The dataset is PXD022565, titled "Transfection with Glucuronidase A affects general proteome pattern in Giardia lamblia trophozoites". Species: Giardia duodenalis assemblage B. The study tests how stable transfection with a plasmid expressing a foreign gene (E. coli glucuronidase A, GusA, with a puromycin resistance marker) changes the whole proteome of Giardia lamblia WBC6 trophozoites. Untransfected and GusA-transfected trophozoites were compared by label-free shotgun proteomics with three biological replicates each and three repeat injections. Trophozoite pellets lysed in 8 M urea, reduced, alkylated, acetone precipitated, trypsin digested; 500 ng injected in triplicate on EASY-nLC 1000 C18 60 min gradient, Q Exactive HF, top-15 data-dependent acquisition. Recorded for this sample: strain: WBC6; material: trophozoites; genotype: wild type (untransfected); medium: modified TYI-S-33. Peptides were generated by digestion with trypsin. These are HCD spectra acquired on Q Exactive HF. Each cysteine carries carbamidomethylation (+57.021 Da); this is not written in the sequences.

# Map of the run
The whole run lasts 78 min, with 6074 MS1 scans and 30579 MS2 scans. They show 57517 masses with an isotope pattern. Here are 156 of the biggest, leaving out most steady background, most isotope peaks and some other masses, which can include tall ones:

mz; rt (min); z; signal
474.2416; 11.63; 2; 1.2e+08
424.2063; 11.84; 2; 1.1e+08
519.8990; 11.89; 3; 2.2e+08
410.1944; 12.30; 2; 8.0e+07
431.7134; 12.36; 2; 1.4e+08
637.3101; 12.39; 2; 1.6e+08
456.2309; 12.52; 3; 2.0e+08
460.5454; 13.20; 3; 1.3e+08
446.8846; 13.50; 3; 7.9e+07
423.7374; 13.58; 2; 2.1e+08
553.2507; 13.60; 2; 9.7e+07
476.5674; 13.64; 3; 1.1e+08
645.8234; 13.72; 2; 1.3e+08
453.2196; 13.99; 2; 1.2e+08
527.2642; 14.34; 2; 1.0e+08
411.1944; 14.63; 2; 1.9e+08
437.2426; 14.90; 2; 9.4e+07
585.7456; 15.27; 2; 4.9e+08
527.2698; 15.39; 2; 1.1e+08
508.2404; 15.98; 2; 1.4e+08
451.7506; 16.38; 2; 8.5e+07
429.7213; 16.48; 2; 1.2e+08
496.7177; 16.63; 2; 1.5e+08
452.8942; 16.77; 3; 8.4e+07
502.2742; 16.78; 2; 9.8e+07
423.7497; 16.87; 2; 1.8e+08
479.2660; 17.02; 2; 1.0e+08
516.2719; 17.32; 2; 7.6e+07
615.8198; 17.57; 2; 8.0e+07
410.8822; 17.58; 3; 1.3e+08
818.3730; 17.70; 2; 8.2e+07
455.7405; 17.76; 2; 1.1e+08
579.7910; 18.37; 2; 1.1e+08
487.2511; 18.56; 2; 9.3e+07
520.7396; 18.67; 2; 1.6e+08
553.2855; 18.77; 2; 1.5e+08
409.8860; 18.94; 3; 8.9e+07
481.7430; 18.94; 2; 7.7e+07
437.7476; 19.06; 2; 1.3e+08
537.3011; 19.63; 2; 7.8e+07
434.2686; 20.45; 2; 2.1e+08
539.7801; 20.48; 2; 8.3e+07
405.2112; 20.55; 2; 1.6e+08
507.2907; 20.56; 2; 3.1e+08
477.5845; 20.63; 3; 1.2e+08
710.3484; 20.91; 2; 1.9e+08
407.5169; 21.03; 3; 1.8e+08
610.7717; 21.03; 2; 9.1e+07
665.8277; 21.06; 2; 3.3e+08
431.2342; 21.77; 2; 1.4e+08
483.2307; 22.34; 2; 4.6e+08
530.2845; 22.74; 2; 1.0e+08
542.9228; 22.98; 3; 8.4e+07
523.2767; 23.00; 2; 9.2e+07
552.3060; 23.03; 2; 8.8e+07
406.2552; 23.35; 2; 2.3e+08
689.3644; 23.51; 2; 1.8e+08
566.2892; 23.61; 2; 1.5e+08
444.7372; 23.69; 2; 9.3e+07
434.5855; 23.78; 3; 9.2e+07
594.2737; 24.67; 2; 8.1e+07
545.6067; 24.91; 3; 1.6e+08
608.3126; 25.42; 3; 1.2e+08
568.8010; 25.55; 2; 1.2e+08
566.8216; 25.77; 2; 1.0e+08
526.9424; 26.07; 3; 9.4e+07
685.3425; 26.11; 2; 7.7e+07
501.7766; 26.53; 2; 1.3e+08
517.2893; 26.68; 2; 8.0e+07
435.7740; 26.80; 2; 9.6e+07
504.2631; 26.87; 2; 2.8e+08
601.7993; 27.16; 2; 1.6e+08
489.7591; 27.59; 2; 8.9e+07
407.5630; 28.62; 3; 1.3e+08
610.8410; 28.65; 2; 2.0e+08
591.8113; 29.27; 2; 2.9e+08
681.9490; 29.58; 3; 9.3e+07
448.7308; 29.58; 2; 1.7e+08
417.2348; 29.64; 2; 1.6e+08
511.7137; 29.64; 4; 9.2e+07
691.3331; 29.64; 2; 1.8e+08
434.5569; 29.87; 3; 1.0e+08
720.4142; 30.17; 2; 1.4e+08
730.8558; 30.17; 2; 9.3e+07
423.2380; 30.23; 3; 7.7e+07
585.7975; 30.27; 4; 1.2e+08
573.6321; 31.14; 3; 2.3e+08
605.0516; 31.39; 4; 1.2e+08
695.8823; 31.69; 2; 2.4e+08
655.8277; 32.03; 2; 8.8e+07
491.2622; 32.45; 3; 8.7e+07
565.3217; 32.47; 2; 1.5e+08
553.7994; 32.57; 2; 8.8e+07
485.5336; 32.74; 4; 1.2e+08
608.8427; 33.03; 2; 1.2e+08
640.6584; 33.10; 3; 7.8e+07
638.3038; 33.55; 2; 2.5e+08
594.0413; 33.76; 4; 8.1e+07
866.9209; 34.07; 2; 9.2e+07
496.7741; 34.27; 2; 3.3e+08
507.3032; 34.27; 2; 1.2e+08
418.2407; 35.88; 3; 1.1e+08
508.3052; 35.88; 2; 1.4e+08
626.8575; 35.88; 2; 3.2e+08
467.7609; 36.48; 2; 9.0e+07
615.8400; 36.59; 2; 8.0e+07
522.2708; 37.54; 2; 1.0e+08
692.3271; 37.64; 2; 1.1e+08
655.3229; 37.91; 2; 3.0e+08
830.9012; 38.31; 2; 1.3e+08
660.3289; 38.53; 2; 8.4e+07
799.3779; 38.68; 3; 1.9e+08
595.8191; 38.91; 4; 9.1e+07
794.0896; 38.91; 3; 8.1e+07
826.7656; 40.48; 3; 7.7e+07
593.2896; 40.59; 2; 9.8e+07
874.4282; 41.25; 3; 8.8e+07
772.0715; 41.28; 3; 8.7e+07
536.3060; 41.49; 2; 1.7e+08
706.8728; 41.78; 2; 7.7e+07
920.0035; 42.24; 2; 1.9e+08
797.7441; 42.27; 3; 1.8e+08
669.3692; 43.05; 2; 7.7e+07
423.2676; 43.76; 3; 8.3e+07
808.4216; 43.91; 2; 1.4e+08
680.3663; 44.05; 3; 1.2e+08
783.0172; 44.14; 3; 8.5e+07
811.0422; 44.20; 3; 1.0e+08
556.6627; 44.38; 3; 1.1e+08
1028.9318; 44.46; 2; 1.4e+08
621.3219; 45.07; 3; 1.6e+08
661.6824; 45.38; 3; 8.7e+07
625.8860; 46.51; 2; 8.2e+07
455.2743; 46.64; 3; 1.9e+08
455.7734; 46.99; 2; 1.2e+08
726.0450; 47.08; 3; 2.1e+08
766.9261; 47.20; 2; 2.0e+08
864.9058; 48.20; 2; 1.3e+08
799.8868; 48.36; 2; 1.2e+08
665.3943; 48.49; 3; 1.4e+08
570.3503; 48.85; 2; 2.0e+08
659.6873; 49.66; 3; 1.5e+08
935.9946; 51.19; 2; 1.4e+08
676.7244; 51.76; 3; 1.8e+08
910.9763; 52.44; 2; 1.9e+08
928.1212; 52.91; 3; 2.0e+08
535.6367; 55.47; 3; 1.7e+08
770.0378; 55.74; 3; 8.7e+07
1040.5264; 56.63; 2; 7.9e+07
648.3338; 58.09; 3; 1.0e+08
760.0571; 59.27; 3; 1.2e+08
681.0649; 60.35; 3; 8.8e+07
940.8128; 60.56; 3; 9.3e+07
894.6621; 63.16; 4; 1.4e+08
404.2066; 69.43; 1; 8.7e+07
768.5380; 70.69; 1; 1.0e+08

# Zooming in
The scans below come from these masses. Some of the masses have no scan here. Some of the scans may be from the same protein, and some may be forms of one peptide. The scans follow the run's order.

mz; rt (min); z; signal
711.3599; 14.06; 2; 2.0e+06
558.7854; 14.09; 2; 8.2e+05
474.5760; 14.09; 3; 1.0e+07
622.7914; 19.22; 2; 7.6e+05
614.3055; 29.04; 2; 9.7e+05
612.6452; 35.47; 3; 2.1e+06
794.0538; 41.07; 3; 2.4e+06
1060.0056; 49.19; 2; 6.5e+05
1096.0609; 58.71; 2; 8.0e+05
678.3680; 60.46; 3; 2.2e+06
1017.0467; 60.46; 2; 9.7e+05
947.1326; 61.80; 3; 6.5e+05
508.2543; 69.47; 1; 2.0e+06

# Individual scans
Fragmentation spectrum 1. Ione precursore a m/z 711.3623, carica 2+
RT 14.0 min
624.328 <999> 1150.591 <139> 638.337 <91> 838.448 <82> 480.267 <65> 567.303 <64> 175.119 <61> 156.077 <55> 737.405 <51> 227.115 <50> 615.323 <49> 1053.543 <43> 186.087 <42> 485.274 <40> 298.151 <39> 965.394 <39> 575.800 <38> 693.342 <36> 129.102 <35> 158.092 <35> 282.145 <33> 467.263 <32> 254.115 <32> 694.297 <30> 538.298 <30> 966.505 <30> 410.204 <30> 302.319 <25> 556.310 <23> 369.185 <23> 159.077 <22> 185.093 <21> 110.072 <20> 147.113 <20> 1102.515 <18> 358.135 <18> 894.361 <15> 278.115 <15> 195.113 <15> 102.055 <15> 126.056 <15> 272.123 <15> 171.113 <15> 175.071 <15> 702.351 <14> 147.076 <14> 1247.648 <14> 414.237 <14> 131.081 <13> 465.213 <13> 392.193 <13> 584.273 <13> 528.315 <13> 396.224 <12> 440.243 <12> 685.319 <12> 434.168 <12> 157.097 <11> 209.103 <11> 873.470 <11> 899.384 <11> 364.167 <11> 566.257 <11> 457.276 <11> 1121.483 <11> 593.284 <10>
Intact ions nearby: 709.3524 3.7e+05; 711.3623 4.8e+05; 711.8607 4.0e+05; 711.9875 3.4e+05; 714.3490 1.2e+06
Annotation: 110.072 = immonium H, 131.081 = AS-CO internal, 147.076 = a2, 157.097 = SP-CO internal, 158.092 = y1-NH3, 159.077 = AS internal, 171.113 = VA internal, 175.071 = b2, 175.119 = y1, 185.093 = SP internal, 195.113 = PP internal, 209.103 = HA internal, 254.115 = b3-H2O, 272.123 = b3, 282.145 = SPP internal, 410.204 = PPSQ internal, 480.267 = y4, 566.257 = b6-H2O, 567.303 = y5, 575.800 = y11++, 584.273 = b6, 615.323 = y12-H2O++, 624.328 = y12++, 638.337 = y6, 685.319 = b7, 702.351 = prec-H2O++, 737.405 = y7, 838.448 = y8, 966.505 = y9, 1053.543 = y10, 1150.591 = y11, 1247.648 = y12
Suggested sequence: SSPPSQTVASPHAR
Confidence in the match: 99%

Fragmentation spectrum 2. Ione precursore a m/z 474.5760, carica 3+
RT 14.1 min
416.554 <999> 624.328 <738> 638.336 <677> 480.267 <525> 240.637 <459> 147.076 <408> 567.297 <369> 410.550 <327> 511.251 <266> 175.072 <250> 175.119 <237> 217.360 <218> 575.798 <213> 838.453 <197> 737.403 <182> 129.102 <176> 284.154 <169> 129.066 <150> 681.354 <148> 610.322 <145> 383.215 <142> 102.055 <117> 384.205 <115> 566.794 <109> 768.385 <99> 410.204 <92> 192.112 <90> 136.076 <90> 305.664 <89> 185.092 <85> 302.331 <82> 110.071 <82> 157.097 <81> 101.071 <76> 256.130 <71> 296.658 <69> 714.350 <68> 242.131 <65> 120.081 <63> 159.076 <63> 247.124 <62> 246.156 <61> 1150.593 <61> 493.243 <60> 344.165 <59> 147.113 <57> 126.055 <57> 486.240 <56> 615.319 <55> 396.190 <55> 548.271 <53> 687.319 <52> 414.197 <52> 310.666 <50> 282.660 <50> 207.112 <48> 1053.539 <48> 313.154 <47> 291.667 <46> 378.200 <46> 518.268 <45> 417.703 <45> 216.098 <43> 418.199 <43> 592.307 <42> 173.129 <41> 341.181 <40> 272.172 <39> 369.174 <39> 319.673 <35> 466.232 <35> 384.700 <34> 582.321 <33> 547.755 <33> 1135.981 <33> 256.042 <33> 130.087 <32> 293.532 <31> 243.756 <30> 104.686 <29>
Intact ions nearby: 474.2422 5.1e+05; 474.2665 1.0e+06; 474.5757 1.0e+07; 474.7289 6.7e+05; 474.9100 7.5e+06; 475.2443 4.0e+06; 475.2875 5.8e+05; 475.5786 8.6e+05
The same neutral mass as scan 1, in a different charge state and at about the same time. The peaks in common include that scan's y5, y6, y7, y8, y10, y11, y11++ and y12++.
Annotation: 101.071 = immonium Q, 110.071 = immonium H, 147.076 = a2, 157.097 = SP-CO internal, 159.076 = AS internal, 175.072 = b2, 175.119 = y1, 185.092 = SP internal, 192.112 = y3++, 216.098 = SQ internal, 240.637 = y4++, 246.156 = y2, 256.130 = ASP internal, 284.154 = y5++, 310.666 = y6-H2O++, 319.673 = y6++, 341.181 = a4, 369.174 = b4, 383.215 = y3, 384.205 = y11+++, 410.204 = PPSQ internal, 414.197 = PSQT internal, 416.554 = y12+++, 480.267 = y4, 511.251 = PPSQT internal, 518.268 = y10-H2O++, 566.794 = y11-H2O++, 567.297 = y5, 575.798 = y11++, 610.322 = PPSQTV internal, 615.319 = y12-H2O++, 624.328 = y12++, 638.336 = y6, 737.403 = y7, 838.453 = y8, 1053.539 = y10, 1150.593 = y11
Suggested sequence: SSPPSQTVASPHAR
Confidence in the match: 99%

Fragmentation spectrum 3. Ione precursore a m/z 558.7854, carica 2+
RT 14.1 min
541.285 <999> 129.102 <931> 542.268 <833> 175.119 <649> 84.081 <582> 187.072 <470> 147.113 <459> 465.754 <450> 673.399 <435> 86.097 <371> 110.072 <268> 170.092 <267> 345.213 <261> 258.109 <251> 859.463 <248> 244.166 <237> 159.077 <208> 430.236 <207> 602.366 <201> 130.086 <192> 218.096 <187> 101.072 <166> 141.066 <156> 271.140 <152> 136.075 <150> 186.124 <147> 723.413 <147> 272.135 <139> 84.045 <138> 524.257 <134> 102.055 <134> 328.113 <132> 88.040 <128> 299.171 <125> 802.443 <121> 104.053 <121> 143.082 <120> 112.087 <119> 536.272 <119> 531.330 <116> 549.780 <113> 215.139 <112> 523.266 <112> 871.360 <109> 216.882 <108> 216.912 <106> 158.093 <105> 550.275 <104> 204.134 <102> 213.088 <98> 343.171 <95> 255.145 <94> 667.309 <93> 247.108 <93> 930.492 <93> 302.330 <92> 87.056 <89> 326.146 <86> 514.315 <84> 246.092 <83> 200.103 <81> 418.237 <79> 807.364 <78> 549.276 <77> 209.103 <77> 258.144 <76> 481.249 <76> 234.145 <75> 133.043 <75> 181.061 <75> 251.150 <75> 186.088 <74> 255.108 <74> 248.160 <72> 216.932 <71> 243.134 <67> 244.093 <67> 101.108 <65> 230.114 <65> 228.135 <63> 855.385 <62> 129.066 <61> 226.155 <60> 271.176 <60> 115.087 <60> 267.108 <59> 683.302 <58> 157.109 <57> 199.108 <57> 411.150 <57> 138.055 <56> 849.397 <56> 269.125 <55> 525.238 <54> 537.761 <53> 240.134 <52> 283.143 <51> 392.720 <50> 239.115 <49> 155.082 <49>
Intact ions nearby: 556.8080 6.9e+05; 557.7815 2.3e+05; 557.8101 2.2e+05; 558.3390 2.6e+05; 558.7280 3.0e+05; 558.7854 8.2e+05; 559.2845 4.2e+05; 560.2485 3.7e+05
Annotation: 84.045 = immonium E-H2O, 84.081 = immonium K-NH3, 86.097 = immonium L/I, 88.040 = immonium D, 101.108 = immonium K, 102.055 = immonium E, 112.087 = immonium R-NH3, 129.102 = y1-H2O, 130.086 = y1-NH3, 147.113 = y1, 159.077 = a2, 187.072 = b2, 230.114 = a3, 244.093 = DAG internal, 258.109 = b3, 392.720 = y7-H2O++, 418.237 = y3, 430.236 = y8++, 465.754 = y9++, 523.266 = y10++, 531.330 = y4, 549.780 = prec-H2O++, 550.275 = prec-NH3++, 602.366 = y5, 673.399 = y6, 802.443 = y7, 859.463 = y8, 930.492 = y9
Suggested sequence: ADAGEAALRDK
Confidence in the match: 99%

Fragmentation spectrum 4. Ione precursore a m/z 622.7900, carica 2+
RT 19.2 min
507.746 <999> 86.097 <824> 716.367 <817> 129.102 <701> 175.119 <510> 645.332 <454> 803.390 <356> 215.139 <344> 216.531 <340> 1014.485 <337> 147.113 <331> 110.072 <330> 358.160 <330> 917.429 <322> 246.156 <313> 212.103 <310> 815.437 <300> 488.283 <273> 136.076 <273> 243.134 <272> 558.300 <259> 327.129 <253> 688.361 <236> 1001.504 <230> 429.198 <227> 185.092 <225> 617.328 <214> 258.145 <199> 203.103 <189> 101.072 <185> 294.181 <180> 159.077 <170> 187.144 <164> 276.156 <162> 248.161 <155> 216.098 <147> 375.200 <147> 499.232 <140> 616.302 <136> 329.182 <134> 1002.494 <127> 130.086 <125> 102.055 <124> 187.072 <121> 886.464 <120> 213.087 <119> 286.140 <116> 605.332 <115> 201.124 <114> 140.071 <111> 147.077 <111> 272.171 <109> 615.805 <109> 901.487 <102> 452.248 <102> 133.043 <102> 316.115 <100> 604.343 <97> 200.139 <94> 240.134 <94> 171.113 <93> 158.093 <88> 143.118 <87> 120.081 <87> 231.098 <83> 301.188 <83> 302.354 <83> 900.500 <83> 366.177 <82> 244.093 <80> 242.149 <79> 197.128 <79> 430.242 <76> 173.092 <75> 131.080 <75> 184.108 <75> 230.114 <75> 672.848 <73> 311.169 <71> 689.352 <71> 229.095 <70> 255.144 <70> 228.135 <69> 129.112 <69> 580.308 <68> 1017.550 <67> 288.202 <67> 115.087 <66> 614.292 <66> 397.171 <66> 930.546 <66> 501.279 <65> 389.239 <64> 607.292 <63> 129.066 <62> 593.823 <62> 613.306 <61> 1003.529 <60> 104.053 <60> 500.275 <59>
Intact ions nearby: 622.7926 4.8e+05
Annotation: 86.097 = immonium L/I, 102.055 = a1, 129.112 = immonium R, 158.093 = y1-NH3, 175.119 = y1, 203.103 = a2, 213.087 = b2-H2O, 231.098 = b2, 246.156 = y2, 316.115 = DAE internal, 327.129 = PND internal, 375.200 = y3, 488.283 = y4, 499.232 = y9-NH3++, 507.746 = y9++, 617.328 = y5, 688.361 = y6, 803.390 = y7, 917.429 = y8, 1014.485 = y9
Suggested sequence: ETPNDAELEAR
Confidence in the match: 99%
Likely also present: LEDAVASGAASPR/2 at m/z 622.32, with 243.134 = b2, 272.171 = y2, 358.160 = b3, 429.198 = b4, 430.242 = y4, 501.279 = y5, 558.300 = y6, 645.332 = y7, 716.367 = y8, 815.437 = y9, 1001.504 = y11

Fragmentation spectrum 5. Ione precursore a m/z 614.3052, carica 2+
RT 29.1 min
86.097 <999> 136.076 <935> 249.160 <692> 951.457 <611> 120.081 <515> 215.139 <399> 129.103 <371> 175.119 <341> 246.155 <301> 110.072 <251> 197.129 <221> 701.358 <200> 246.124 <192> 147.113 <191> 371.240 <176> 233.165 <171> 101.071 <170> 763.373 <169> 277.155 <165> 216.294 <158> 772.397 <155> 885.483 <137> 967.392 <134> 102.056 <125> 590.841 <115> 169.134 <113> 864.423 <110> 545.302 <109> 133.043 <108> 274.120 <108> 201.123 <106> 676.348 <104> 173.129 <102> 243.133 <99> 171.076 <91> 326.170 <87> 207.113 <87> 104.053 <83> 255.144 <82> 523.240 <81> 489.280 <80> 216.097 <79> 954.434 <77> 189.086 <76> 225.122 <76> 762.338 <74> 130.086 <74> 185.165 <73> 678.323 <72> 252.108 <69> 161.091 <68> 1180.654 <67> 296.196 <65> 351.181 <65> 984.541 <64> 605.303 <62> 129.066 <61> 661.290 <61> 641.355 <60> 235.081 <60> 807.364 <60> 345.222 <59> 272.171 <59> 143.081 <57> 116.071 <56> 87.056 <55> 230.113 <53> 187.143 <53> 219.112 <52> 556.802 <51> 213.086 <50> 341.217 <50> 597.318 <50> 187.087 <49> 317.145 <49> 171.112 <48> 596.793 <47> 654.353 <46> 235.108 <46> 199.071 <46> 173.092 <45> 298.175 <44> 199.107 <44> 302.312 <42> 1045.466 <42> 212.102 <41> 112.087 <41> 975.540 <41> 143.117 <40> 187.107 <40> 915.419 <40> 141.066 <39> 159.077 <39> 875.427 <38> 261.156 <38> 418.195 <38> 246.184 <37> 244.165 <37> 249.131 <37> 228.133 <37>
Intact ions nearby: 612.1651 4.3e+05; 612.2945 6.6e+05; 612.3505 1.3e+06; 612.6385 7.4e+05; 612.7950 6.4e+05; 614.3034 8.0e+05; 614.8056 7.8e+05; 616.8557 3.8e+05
Annotation: 86.097 = immonium L/I, 102.056 = immonium E, 104.053 = immonium M, 112.087 = immonium R-NH3, 136.076 = immonium Y, 175.119 = y1, 249.160 = a2, 277.155 = b2, 345.222 = y3, 545.302 = y5, 605.303 = prec-H2O++, 676.348 = y6, 763.373 = y7, 864.423 = y8, 951.457 = y9, 954.434 = b9
Suggested sequence: YLSTSMAEAVR
Confidence in the match: 99%

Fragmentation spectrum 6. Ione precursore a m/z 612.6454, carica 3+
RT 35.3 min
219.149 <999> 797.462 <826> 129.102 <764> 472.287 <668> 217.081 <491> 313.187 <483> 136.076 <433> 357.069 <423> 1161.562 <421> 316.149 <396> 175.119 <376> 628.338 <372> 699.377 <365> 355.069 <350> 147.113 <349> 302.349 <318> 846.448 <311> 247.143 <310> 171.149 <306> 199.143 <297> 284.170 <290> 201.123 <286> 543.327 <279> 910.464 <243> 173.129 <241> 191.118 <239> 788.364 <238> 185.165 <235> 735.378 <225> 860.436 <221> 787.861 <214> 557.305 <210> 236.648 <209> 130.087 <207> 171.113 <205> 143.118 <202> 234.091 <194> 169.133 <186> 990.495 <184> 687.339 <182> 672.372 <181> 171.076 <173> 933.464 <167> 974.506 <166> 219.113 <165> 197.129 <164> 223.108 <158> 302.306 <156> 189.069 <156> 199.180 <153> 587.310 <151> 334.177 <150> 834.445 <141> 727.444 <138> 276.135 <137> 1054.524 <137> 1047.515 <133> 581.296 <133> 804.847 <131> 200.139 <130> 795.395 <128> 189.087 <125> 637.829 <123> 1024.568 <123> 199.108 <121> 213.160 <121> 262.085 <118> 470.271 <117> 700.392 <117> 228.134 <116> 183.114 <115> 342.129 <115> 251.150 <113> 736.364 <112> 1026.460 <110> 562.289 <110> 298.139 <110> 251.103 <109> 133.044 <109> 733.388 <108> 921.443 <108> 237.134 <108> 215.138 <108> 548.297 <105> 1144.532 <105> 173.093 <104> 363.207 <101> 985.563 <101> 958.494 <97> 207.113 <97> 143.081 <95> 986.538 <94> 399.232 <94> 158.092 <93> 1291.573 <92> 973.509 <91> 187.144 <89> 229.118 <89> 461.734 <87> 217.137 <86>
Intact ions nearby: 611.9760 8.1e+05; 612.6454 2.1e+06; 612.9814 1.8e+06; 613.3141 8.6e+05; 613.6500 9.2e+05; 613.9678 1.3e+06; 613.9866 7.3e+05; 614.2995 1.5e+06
Annotation: 129.102 = y1-H2O, 130.087 = y1-NH3, 147.113 = y1, 219.149 = a2, 247.143 = b2, 284.170 = y2, 298.139 = SEV-H2O internal, 316.149 = SEV internal, 334.177 = b3, 470.271 = y4, 557.305 = y5, 562.289 = b5, 581.296 = y12++, 628.338 = y6, 637.829 = y13++, 699.377 = y7, 795.395 = y16++, 846.448 = b8, 860.436 = y17-NH3++, 933.464 = y9, 990.495 = b10, 1144.532 = y12-NH3, 1161.562 = y12
Suggested sequence: VFSEVIGNGSFAASSVHK
Confidence in the match: 99%

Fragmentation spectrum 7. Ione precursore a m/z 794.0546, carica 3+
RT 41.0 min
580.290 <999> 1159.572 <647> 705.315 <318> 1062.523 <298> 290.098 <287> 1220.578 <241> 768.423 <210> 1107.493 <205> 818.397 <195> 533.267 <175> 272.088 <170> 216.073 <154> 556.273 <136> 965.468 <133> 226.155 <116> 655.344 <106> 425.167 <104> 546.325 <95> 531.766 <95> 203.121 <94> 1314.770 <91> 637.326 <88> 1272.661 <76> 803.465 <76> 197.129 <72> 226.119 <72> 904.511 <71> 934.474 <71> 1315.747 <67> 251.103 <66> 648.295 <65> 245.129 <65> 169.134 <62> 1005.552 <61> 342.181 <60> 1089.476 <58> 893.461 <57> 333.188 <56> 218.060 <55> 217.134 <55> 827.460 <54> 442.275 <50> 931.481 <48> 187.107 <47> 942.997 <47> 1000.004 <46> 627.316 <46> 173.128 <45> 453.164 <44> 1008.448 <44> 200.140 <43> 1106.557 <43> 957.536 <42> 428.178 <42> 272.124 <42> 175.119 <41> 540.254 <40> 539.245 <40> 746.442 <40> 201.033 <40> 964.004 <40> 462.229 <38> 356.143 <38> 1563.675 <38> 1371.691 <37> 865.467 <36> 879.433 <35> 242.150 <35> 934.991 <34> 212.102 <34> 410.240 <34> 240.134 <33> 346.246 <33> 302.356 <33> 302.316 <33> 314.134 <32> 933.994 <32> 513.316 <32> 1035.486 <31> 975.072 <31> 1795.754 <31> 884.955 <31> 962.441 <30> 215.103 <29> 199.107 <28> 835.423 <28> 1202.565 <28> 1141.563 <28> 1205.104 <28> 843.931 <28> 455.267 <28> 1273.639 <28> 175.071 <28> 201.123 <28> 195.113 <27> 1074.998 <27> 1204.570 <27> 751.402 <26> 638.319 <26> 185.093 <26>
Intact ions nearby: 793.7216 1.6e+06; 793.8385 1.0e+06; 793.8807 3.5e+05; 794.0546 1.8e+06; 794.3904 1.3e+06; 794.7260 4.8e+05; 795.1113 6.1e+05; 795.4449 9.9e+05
Annotation: 175.071 = b2, 175.119 = y1, 195.113 = PP internal, 199.107 = PT internal, 217.134 = PF-CO internal, 245.129 = PF internal, 272.088 = b3-H2O, 290.098 = b3, 314.134 = PTD internal, 333.188 = y3, 342.181 = PPF internal, 425.167 = a4, 428.178 = PTDN internal, 453.164 = b4, 455.267 = IPPF internal, 462.229 = y4, 531.766 = y10++, 533.267 = y5, 556.273 = PTDNK internal, 580.290 = y11++, 627.316 = PPFIGD internal, 648.295 = y6, 655.344 = PTDNKV internal, 705.315 = y7, 818.397 = y8, 964.004 = y18++, 965.468 = y9, 1062.523 = y10, 1089.476 = b10-H2O, 1107.493 = b10, 1141.563 = y11-H2O, 1159.572 = y11, 1202.565 = b11-H2O, 1220.578 = b11, 1272.661 = y12
Suggested sequence: SSDYPTDNKVIPPFIGDAETGR as its M+1 isotope
Confidence in the match: 99%

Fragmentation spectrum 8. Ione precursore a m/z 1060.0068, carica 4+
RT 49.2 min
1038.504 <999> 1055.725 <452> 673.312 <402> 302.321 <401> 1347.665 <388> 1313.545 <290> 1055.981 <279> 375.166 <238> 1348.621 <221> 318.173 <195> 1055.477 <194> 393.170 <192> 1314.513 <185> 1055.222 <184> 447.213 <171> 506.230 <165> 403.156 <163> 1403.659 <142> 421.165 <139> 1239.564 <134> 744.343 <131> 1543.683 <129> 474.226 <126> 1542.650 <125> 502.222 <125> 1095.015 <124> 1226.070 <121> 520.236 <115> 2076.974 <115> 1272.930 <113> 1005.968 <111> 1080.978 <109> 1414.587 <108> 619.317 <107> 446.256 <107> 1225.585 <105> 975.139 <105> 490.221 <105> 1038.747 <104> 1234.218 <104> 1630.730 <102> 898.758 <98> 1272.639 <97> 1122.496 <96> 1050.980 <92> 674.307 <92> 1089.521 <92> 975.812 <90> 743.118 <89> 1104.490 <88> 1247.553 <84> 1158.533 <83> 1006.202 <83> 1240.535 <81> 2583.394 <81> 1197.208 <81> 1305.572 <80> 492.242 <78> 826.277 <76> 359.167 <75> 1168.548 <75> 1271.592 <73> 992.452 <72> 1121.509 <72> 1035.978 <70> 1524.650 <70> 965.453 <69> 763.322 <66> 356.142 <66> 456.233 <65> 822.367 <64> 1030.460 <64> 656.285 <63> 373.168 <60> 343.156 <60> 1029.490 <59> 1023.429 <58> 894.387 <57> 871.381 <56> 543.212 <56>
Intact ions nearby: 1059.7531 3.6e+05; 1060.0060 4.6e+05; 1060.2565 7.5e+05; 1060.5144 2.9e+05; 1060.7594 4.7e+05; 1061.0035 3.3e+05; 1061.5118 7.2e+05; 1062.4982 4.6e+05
Annotation: 318.173 = y3, 343.156 = VEN internal, 356.142 = PEE internal, 359.167 = PFN internal, 403.156 = b4-H2O, 421.165 = b4, 447.213 = y4, 492.242 = a5, 502.222 = b5-H2O, 520.236 = b5, 619.317 = PFNFI internal, 656.285 = y6-NH3, 673.312 = y6, 744.343 = y7, 763.322 = b7, 898.758 = y24+++, 975.139 = y26+++, 992.452 = y9, 1029.490 = y19-H2O++, 1038.504 = y19++, 1055.477 = prec-NH3++++, 1055.725 = prec-NH3++++ 13C, 1055.981 = prec-NH3++++ 13C2, 1104.490 = y10-NH3, 1121.509 = y10, 1225.585 = y22++, 1239.564 = y32+++, 1272.639 = y33+++, 1313.545 = b11, 1347.665 = y24++, 1414.587 = b12, 1524.650 = b13-H2O
Suggested sequence: ESGFVENCKFDTKPFNFIPGERPIGFTETFAPEEGNK as its M+1 isotope
Confidence in the match: 90%

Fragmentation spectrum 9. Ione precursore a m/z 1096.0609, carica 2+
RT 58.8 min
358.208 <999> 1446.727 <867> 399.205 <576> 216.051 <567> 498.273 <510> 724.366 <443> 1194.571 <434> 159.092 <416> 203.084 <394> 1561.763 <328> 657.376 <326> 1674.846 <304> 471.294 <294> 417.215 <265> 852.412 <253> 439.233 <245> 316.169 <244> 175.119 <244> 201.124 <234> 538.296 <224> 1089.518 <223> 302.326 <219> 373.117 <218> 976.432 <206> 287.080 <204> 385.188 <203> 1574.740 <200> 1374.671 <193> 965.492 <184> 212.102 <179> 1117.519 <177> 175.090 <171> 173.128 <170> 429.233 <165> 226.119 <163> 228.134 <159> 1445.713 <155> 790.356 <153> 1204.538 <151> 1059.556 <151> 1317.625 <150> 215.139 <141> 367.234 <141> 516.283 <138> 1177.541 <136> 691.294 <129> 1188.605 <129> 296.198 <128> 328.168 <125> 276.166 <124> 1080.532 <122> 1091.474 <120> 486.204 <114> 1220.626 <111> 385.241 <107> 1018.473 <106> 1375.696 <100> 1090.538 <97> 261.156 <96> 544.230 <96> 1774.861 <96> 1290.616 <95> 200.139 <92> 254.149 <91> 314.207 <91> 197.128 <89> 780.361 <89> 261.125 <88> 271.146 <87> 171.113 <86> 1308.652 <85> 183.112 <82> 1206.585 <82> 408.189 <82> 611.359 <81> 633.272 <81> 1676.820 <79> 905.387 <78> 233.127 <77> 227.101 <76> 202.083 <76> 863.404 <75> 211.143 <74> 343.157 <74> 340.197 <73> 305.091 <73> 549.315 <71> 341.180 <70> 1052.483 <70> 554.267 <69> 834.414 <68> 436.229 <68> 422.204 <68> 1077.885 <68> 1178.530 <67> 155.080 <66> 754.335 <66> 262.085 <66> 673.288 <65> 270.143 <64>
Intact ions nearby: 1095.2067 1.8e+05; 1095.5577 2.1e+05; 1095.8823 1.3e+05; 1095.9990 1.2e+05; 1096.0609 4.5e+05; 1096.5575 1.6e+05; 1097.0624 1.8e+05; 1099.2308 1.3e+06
Annotation: 159.092 = immonium W, 175.090 = a2, 203.084 = b2, 261.156 = y2, 296.198 = LTV-H2O internal, 314.207 = LTV internal, 316.169 = b3, 340.197 = y3-H2O, 341.180 = y3-NH3, 358.208 = y3, 399.205 = b4-H2O, 417.215 = b4, 429.233 = TVLD internal, 471.294 = y4, 498.273 = b5-H2O, 516.283 = b5, 611.359 = b6-H2O, 657.376 = y5, 691.294 = PESTEF internal, 1220.626 = y10, 1446.727 = y12, 1561.763 = y13, 1674.846 = y14
Suggested sequence: AMLTVLDPESTEFVWLPNK as its M+1 isotope
Confidence in the match: 99%

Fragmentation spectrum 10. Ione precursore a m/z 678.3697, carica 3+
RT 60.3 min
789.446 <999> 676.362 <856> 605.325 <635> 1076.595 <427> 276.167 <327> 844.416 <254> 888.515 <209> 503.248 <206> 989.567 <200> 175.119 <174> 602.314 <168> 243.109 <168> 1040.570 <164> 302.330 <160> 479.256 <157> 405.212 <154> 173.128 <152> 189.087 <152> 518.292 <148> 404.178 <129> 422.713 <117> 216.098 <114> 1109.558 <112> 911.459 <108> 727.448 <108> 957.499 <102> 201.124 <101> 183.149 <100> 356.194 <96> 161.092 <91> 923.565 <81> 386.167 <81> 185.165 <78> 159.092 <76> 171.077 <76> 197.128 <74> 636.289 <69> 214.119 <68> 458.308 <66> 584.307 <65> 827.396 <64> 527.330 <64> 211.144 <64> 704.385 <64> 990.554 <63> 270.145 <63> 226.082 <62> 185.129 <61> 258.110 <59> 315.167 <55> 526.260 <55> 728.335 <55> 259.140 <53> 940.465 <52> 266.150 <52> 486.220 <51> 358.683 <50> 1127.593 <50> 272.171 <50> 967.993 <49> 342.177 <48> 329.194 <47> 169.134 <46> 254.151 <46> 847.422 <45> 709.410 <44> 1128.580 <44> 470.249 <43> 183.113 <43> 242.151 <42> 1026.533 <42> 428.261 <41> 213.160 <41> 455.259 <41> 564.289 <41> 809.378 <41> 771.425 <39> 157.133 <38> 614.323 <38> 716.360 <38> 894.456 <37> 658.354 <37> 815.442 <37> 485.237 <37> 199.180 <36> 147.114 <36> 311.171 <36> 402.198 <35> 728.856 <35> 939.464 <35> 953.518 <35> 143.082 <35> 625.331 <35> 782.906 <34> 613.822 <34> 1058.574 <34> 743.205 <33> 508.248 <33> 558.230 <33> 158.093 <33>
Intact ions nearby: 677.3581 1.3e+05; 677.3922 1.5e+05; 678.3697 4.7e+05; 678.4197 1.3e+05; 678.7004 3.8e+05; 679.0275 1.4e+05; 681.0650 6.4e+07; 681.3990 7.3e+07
Annotation: 157.133 = LA-CO internal, 158.093 = y1-NH3, 161.092 = a2, 171.077 = b2-H2O, 173.128 = LS-CO internal, 175.119 = y1, 183.113 = LS-H2O internal, 185.129 = LA internal, 185.165 = VL-CO internal, 189.087 = b2, 201.124 = LS internal, 213.160 = VL internal, 214.119 = VN internal, 216.098 = SQ internal, 242.151 = QL internal, 243.109 = NQ internal, 258.110 = b3-H2O, 259.140 = y2-NH3, 276.167 = y2, 315.167 = SQV internal, 342.177 = VNQ internal, 356.194 = NQL internal, 386.167 = b4-H2O, 402.198 = SSQV internal, 404.178 = b4, 405.212 = y3, 455.259 = VNQL internal, 485.237 = b5-H2O, 486.220 = b5-NH3, 503.248 = b5, 518.292 = y4, 584.307 = b6-H2O, 602.314 = b6, 605.325 = y5, 658.354 = y6-H2O, 676.362 = y6, 716.360 = b7, 789.446 = y7, 827.396 = b8-NH3, 844.416 = b8, 888.515 = y8, 940.465 = b9-NH3, 957.499 = b9, 989.567 = y9, 1076.595 = y10
Suggested sequence: TSSQVVNQLSTVLASLETR
Confidence in the match: 99%

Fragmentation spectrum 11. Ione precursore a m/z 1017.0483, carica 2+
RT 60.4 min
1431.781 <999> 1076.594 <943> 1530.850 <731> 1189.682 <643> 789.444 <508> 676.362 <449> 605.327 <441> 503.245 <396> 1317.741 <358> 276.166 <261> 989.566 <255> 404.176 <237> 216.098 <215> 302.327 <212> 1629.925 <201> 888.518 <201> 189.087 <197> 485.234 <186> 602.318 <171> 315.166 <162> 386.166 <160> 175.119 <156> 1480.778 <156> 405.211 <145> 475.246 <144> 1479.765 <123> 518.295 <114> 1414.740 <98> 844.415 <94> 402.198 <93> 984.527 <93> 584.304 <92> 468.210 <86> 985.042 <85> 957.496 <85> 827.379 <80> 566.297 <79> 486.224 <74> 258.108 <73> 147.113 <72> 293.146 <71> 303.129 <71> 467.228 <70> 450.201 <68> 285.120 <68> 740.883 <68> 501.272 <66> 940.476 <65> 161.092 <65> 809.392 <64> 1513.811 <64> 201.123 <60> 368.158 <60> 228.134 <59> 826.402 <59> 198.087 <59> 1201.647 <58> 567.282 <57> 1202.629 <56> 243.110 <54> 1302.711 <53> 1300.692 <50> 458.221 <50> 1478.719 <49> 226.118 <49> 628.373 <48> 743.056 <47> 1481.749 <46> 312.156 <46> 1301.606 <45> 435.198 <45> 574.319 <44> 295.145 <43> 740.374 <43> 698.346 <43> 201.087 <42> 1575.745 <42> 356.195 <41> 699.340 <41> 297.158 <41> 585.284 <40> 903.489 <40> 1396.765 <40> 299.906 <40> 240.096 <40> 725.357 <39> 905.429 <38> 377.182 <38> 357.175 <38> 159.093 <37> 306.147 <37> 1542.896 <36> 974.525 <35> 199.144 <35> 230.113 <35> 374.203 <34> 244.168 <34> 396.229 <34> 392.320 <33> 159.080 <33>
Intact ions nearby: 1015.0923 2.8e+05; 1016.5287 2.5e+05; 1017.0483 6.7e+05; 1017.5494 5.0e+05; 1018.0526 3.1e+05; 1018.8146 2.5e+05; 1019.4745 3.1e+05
Same neutral mass as scan 10, in a different charge state and at about the same time. Shared peaks include scan 10's y3, y4, y5, y6, y7, y8, y9 and y10.
Annotation: 161.092 = a2, 175.119 = y1, 189.087 = b2, 198.087 = SQ-H2O internal, 199.144 = VV internal, 201.123 = LS internal, 216.098 = SQ internal, 228.134 = QV internal, 243.110 = NQ internal, 258.108 = b3-H2O, 276.166 = y2, 285.120 = SSQ-H2O internal, 297.158 = SQV-H2O internal, 303.129 = SSQ internal, 315.166 = SQV internal, 356.195 = NQL internal, 386.166 = b4-H2O, 402.198 = SSQV internal, 404.176 = b4, 405.211 = y3, 485.234 = b5-H2O, 486.224 = b5-NH3, 501.272 = y4-NH3, 503.245 = b5, 518.295 = y4, 574.319 = a6, 584.304 = b6-H2O, 585.284 = b6-NH3, 602.318 = b6, 605.327 = y5, 676.362 = y6, 698.346 = b7-H2O, 699.340 = b7-NH3, 789.444 = y7, 826.402 = b8-H2O, 827.379 = b8-NH3, 844.415 = b8, 888.518 = y8, 940.476 = b9-NH3, 957.496 = b9, 989.566 = y9, 1076.594 = y10, 1189.682 = y11, 1317.741 = y12, 1414.740 = y13-NH3, 1431.781 = y13, 1513.811 = y14-NH3, 1530.850 = y14, 1629.925 = y15
Suggested sequence: TSSQVVNQLSTVLASLETR
Confidence in the match: 99%

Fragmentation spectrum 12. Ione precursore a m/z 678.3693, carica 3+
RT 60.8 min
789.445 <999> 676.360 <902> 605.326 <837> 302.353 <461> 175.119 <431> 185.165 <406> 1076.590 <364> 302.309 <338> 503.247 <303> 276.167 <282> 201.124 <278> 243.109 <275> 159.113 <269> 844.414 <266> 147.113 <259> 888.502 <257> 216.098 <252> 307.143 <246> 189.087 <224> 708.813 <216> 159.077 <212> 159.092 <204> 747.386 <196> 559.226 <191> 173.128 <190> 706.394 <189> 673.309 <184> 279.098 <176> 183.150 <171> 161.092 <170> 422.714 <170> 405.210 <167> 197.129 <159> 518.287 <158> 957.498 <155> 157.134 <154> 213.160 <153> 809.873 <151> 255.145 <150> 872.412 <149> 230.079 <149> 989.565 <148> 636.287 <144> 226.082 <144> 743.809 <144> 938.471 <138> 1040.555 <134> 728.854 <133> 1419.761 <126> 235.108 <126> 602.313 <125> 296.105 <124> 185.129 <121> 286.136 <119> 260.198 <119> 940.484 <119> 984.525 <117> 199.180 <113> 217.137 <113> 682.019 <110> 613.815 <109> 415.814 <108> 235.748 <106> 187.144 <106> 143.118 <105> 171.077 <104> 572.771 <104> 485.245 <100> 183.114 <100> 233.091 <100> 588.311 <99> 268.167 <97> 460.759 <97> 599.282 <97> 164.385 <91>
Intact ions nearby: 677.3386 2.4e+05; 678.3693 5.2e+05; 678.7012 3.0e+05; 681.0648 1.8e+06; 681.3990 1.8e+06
Same precursor as scan 10. Recurring here: that scan's y3, y4, y5, y6, y7, y8, y9 and y10.
Annotation: 161.092 = a2, 171.077 = b2-H2O, 175.119 = y1, 189.087 = b2, 276.167 = y2, 405.210 = y3, 503.247 = b5, 518.287 = y4, 602.313 = b6, 605.326 = y5, 676.360 = y6, 789.445 = y7, 844.414 = b8, 888.502 = y8, 940.484 = b9-NH3, 957.498 = b9, 989.565 = y9, 1076.590 = y10
Suggested sequence: TSSQVVNQLSTVLASLETR
Confidence in the match: 99%

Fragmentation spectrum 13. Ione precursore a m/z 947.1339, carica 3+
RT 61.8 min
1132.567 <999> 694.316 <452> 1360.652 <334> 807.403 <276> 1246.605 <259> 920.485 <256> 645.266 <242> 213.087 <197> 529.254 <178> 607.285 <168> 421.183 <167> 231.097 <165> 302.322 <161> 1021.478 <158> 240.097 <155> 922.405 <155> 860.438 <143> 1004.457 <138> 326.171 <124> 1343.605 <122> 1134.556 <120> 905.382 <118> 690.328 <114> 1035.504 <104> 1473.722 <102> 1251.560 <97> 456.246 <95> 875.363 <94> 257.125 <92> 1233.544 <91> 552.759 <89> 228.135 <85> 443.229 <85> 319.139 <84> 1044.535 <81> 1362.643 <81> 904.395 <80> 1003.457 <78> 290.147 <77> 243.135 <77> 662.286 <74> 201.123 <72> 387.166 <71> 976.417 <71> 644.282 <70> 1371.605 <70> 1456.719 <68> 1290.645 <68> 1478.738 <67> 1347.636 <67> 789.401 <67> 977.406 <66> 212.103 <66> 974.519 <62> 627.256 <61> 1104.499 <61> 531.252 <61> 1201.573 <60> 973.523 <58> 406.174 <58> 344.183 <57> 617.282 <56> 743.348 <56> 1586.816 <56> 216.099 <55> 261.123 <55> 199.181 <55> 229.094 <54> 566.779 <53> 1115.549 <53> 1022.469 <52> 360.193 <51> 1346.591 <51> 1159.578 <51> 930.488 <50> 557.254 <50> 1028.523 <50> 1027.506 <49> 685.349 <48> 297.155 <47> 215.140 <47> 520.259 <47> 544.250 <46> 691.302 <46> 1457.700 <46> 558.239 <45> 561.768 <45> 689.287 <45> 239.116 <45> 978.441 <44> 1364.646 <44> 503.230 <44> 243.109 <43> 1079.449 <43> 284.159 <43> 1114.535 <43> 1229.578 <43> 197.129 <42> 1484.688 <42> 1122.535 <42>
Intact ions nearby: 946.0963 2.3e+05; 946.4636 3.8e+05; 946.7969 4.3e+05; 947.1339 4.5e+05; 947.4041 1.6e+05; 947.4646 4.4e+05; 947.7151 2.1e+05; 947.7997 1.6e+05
Annotation: 201.123 = VT internal, 212.103 = NP internal, 213.087 = PD internal, 215.140 = EL-CO internal, 228.135 = LN internal, 229.094 = NN internal, 231.097 = TE internal, 239.116 = b2-H2O, 240.097 = b2-NH3, 243.135 = EL internal, 257.125 = b2, 261.123 = PY internal, 290.147 = y2, 319.139 = FGN internal, 326.171 = PDL internal, 344.183 = TEL internal, 360.193 = PYV internal, 387.166 = b3-NH3, 406.174 = FGNS internal, 421.183 = y3, 503.230 = y4-NH3, 520.259 = y4, 557.254 = b5-H2O, 558.239 = b5-NH3, 566.779 = y10++, 607.285 = y5, 644.282 = b6-H2O, 645.266 = b6-NH3, 662.286 = b6, 694.316 = y6, 789.401 = y7-H2O, 807.403 = y7, 904.395 = b8-H2O, 905.382 = b8-NH3, 920.485 = y8, 922.405 = b8, 1003.457 = b9-H2O, 1004.457 = b9-NH3, 1021.478 = b9, 1035.504 = y9, 1104.499 = b10-H2O, 1115.549 = y10-NH3, 1122.535 = b10, 1132.567 = y10, 1229.578 = y11-NH3, 1233.544 = b11-H2O, 1246.605 = y11, 1251.560 = b11, 1343.605 = y12-NH3, 1347.636 = b12-NH3, 1360.652 = y12, 1364.646 = b12, 1456.719 = y13-NH3, 1473.722 = y13, 1586.816 = y14
Suggested sequence: QQFGNSPYVTELLNNPDLLSSVMDR as its M+2 isotope
Confidence in the match: 99%

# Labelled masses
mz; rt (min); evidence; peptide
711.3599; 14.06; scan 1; SSPPSQTVASPHAR
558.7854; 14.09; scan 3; ADAGEAALRDK
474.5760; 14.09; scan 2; SSPPSQTVASPHAR
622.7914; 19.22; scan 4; ETPNDAELEAR
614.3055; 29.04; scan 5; YLSTSMAEAVR
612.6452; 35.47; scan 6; VFSEVIGNGSFAASSVHK
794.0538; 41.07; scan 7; SSDYPTDNKVIPPFIGDAETGR as its M+1 isotope
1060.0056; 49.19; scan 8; ESGFVENCKFDTKPFNFIPGERPIGFTETFAPEEGNK as its M+1 isotope
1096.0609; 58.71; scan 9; AMLTVLDPESTEFVWLPNK as its M+1 isotope
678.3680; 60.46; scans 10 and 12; TSSQVVNQLSTVLASLETR
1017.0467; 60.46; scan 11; TSSQVVNQLSTVLASLETR
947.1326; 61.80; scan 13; QQFGNSPYVTELLNNPDLLSSVMDR as its M+2 isotope
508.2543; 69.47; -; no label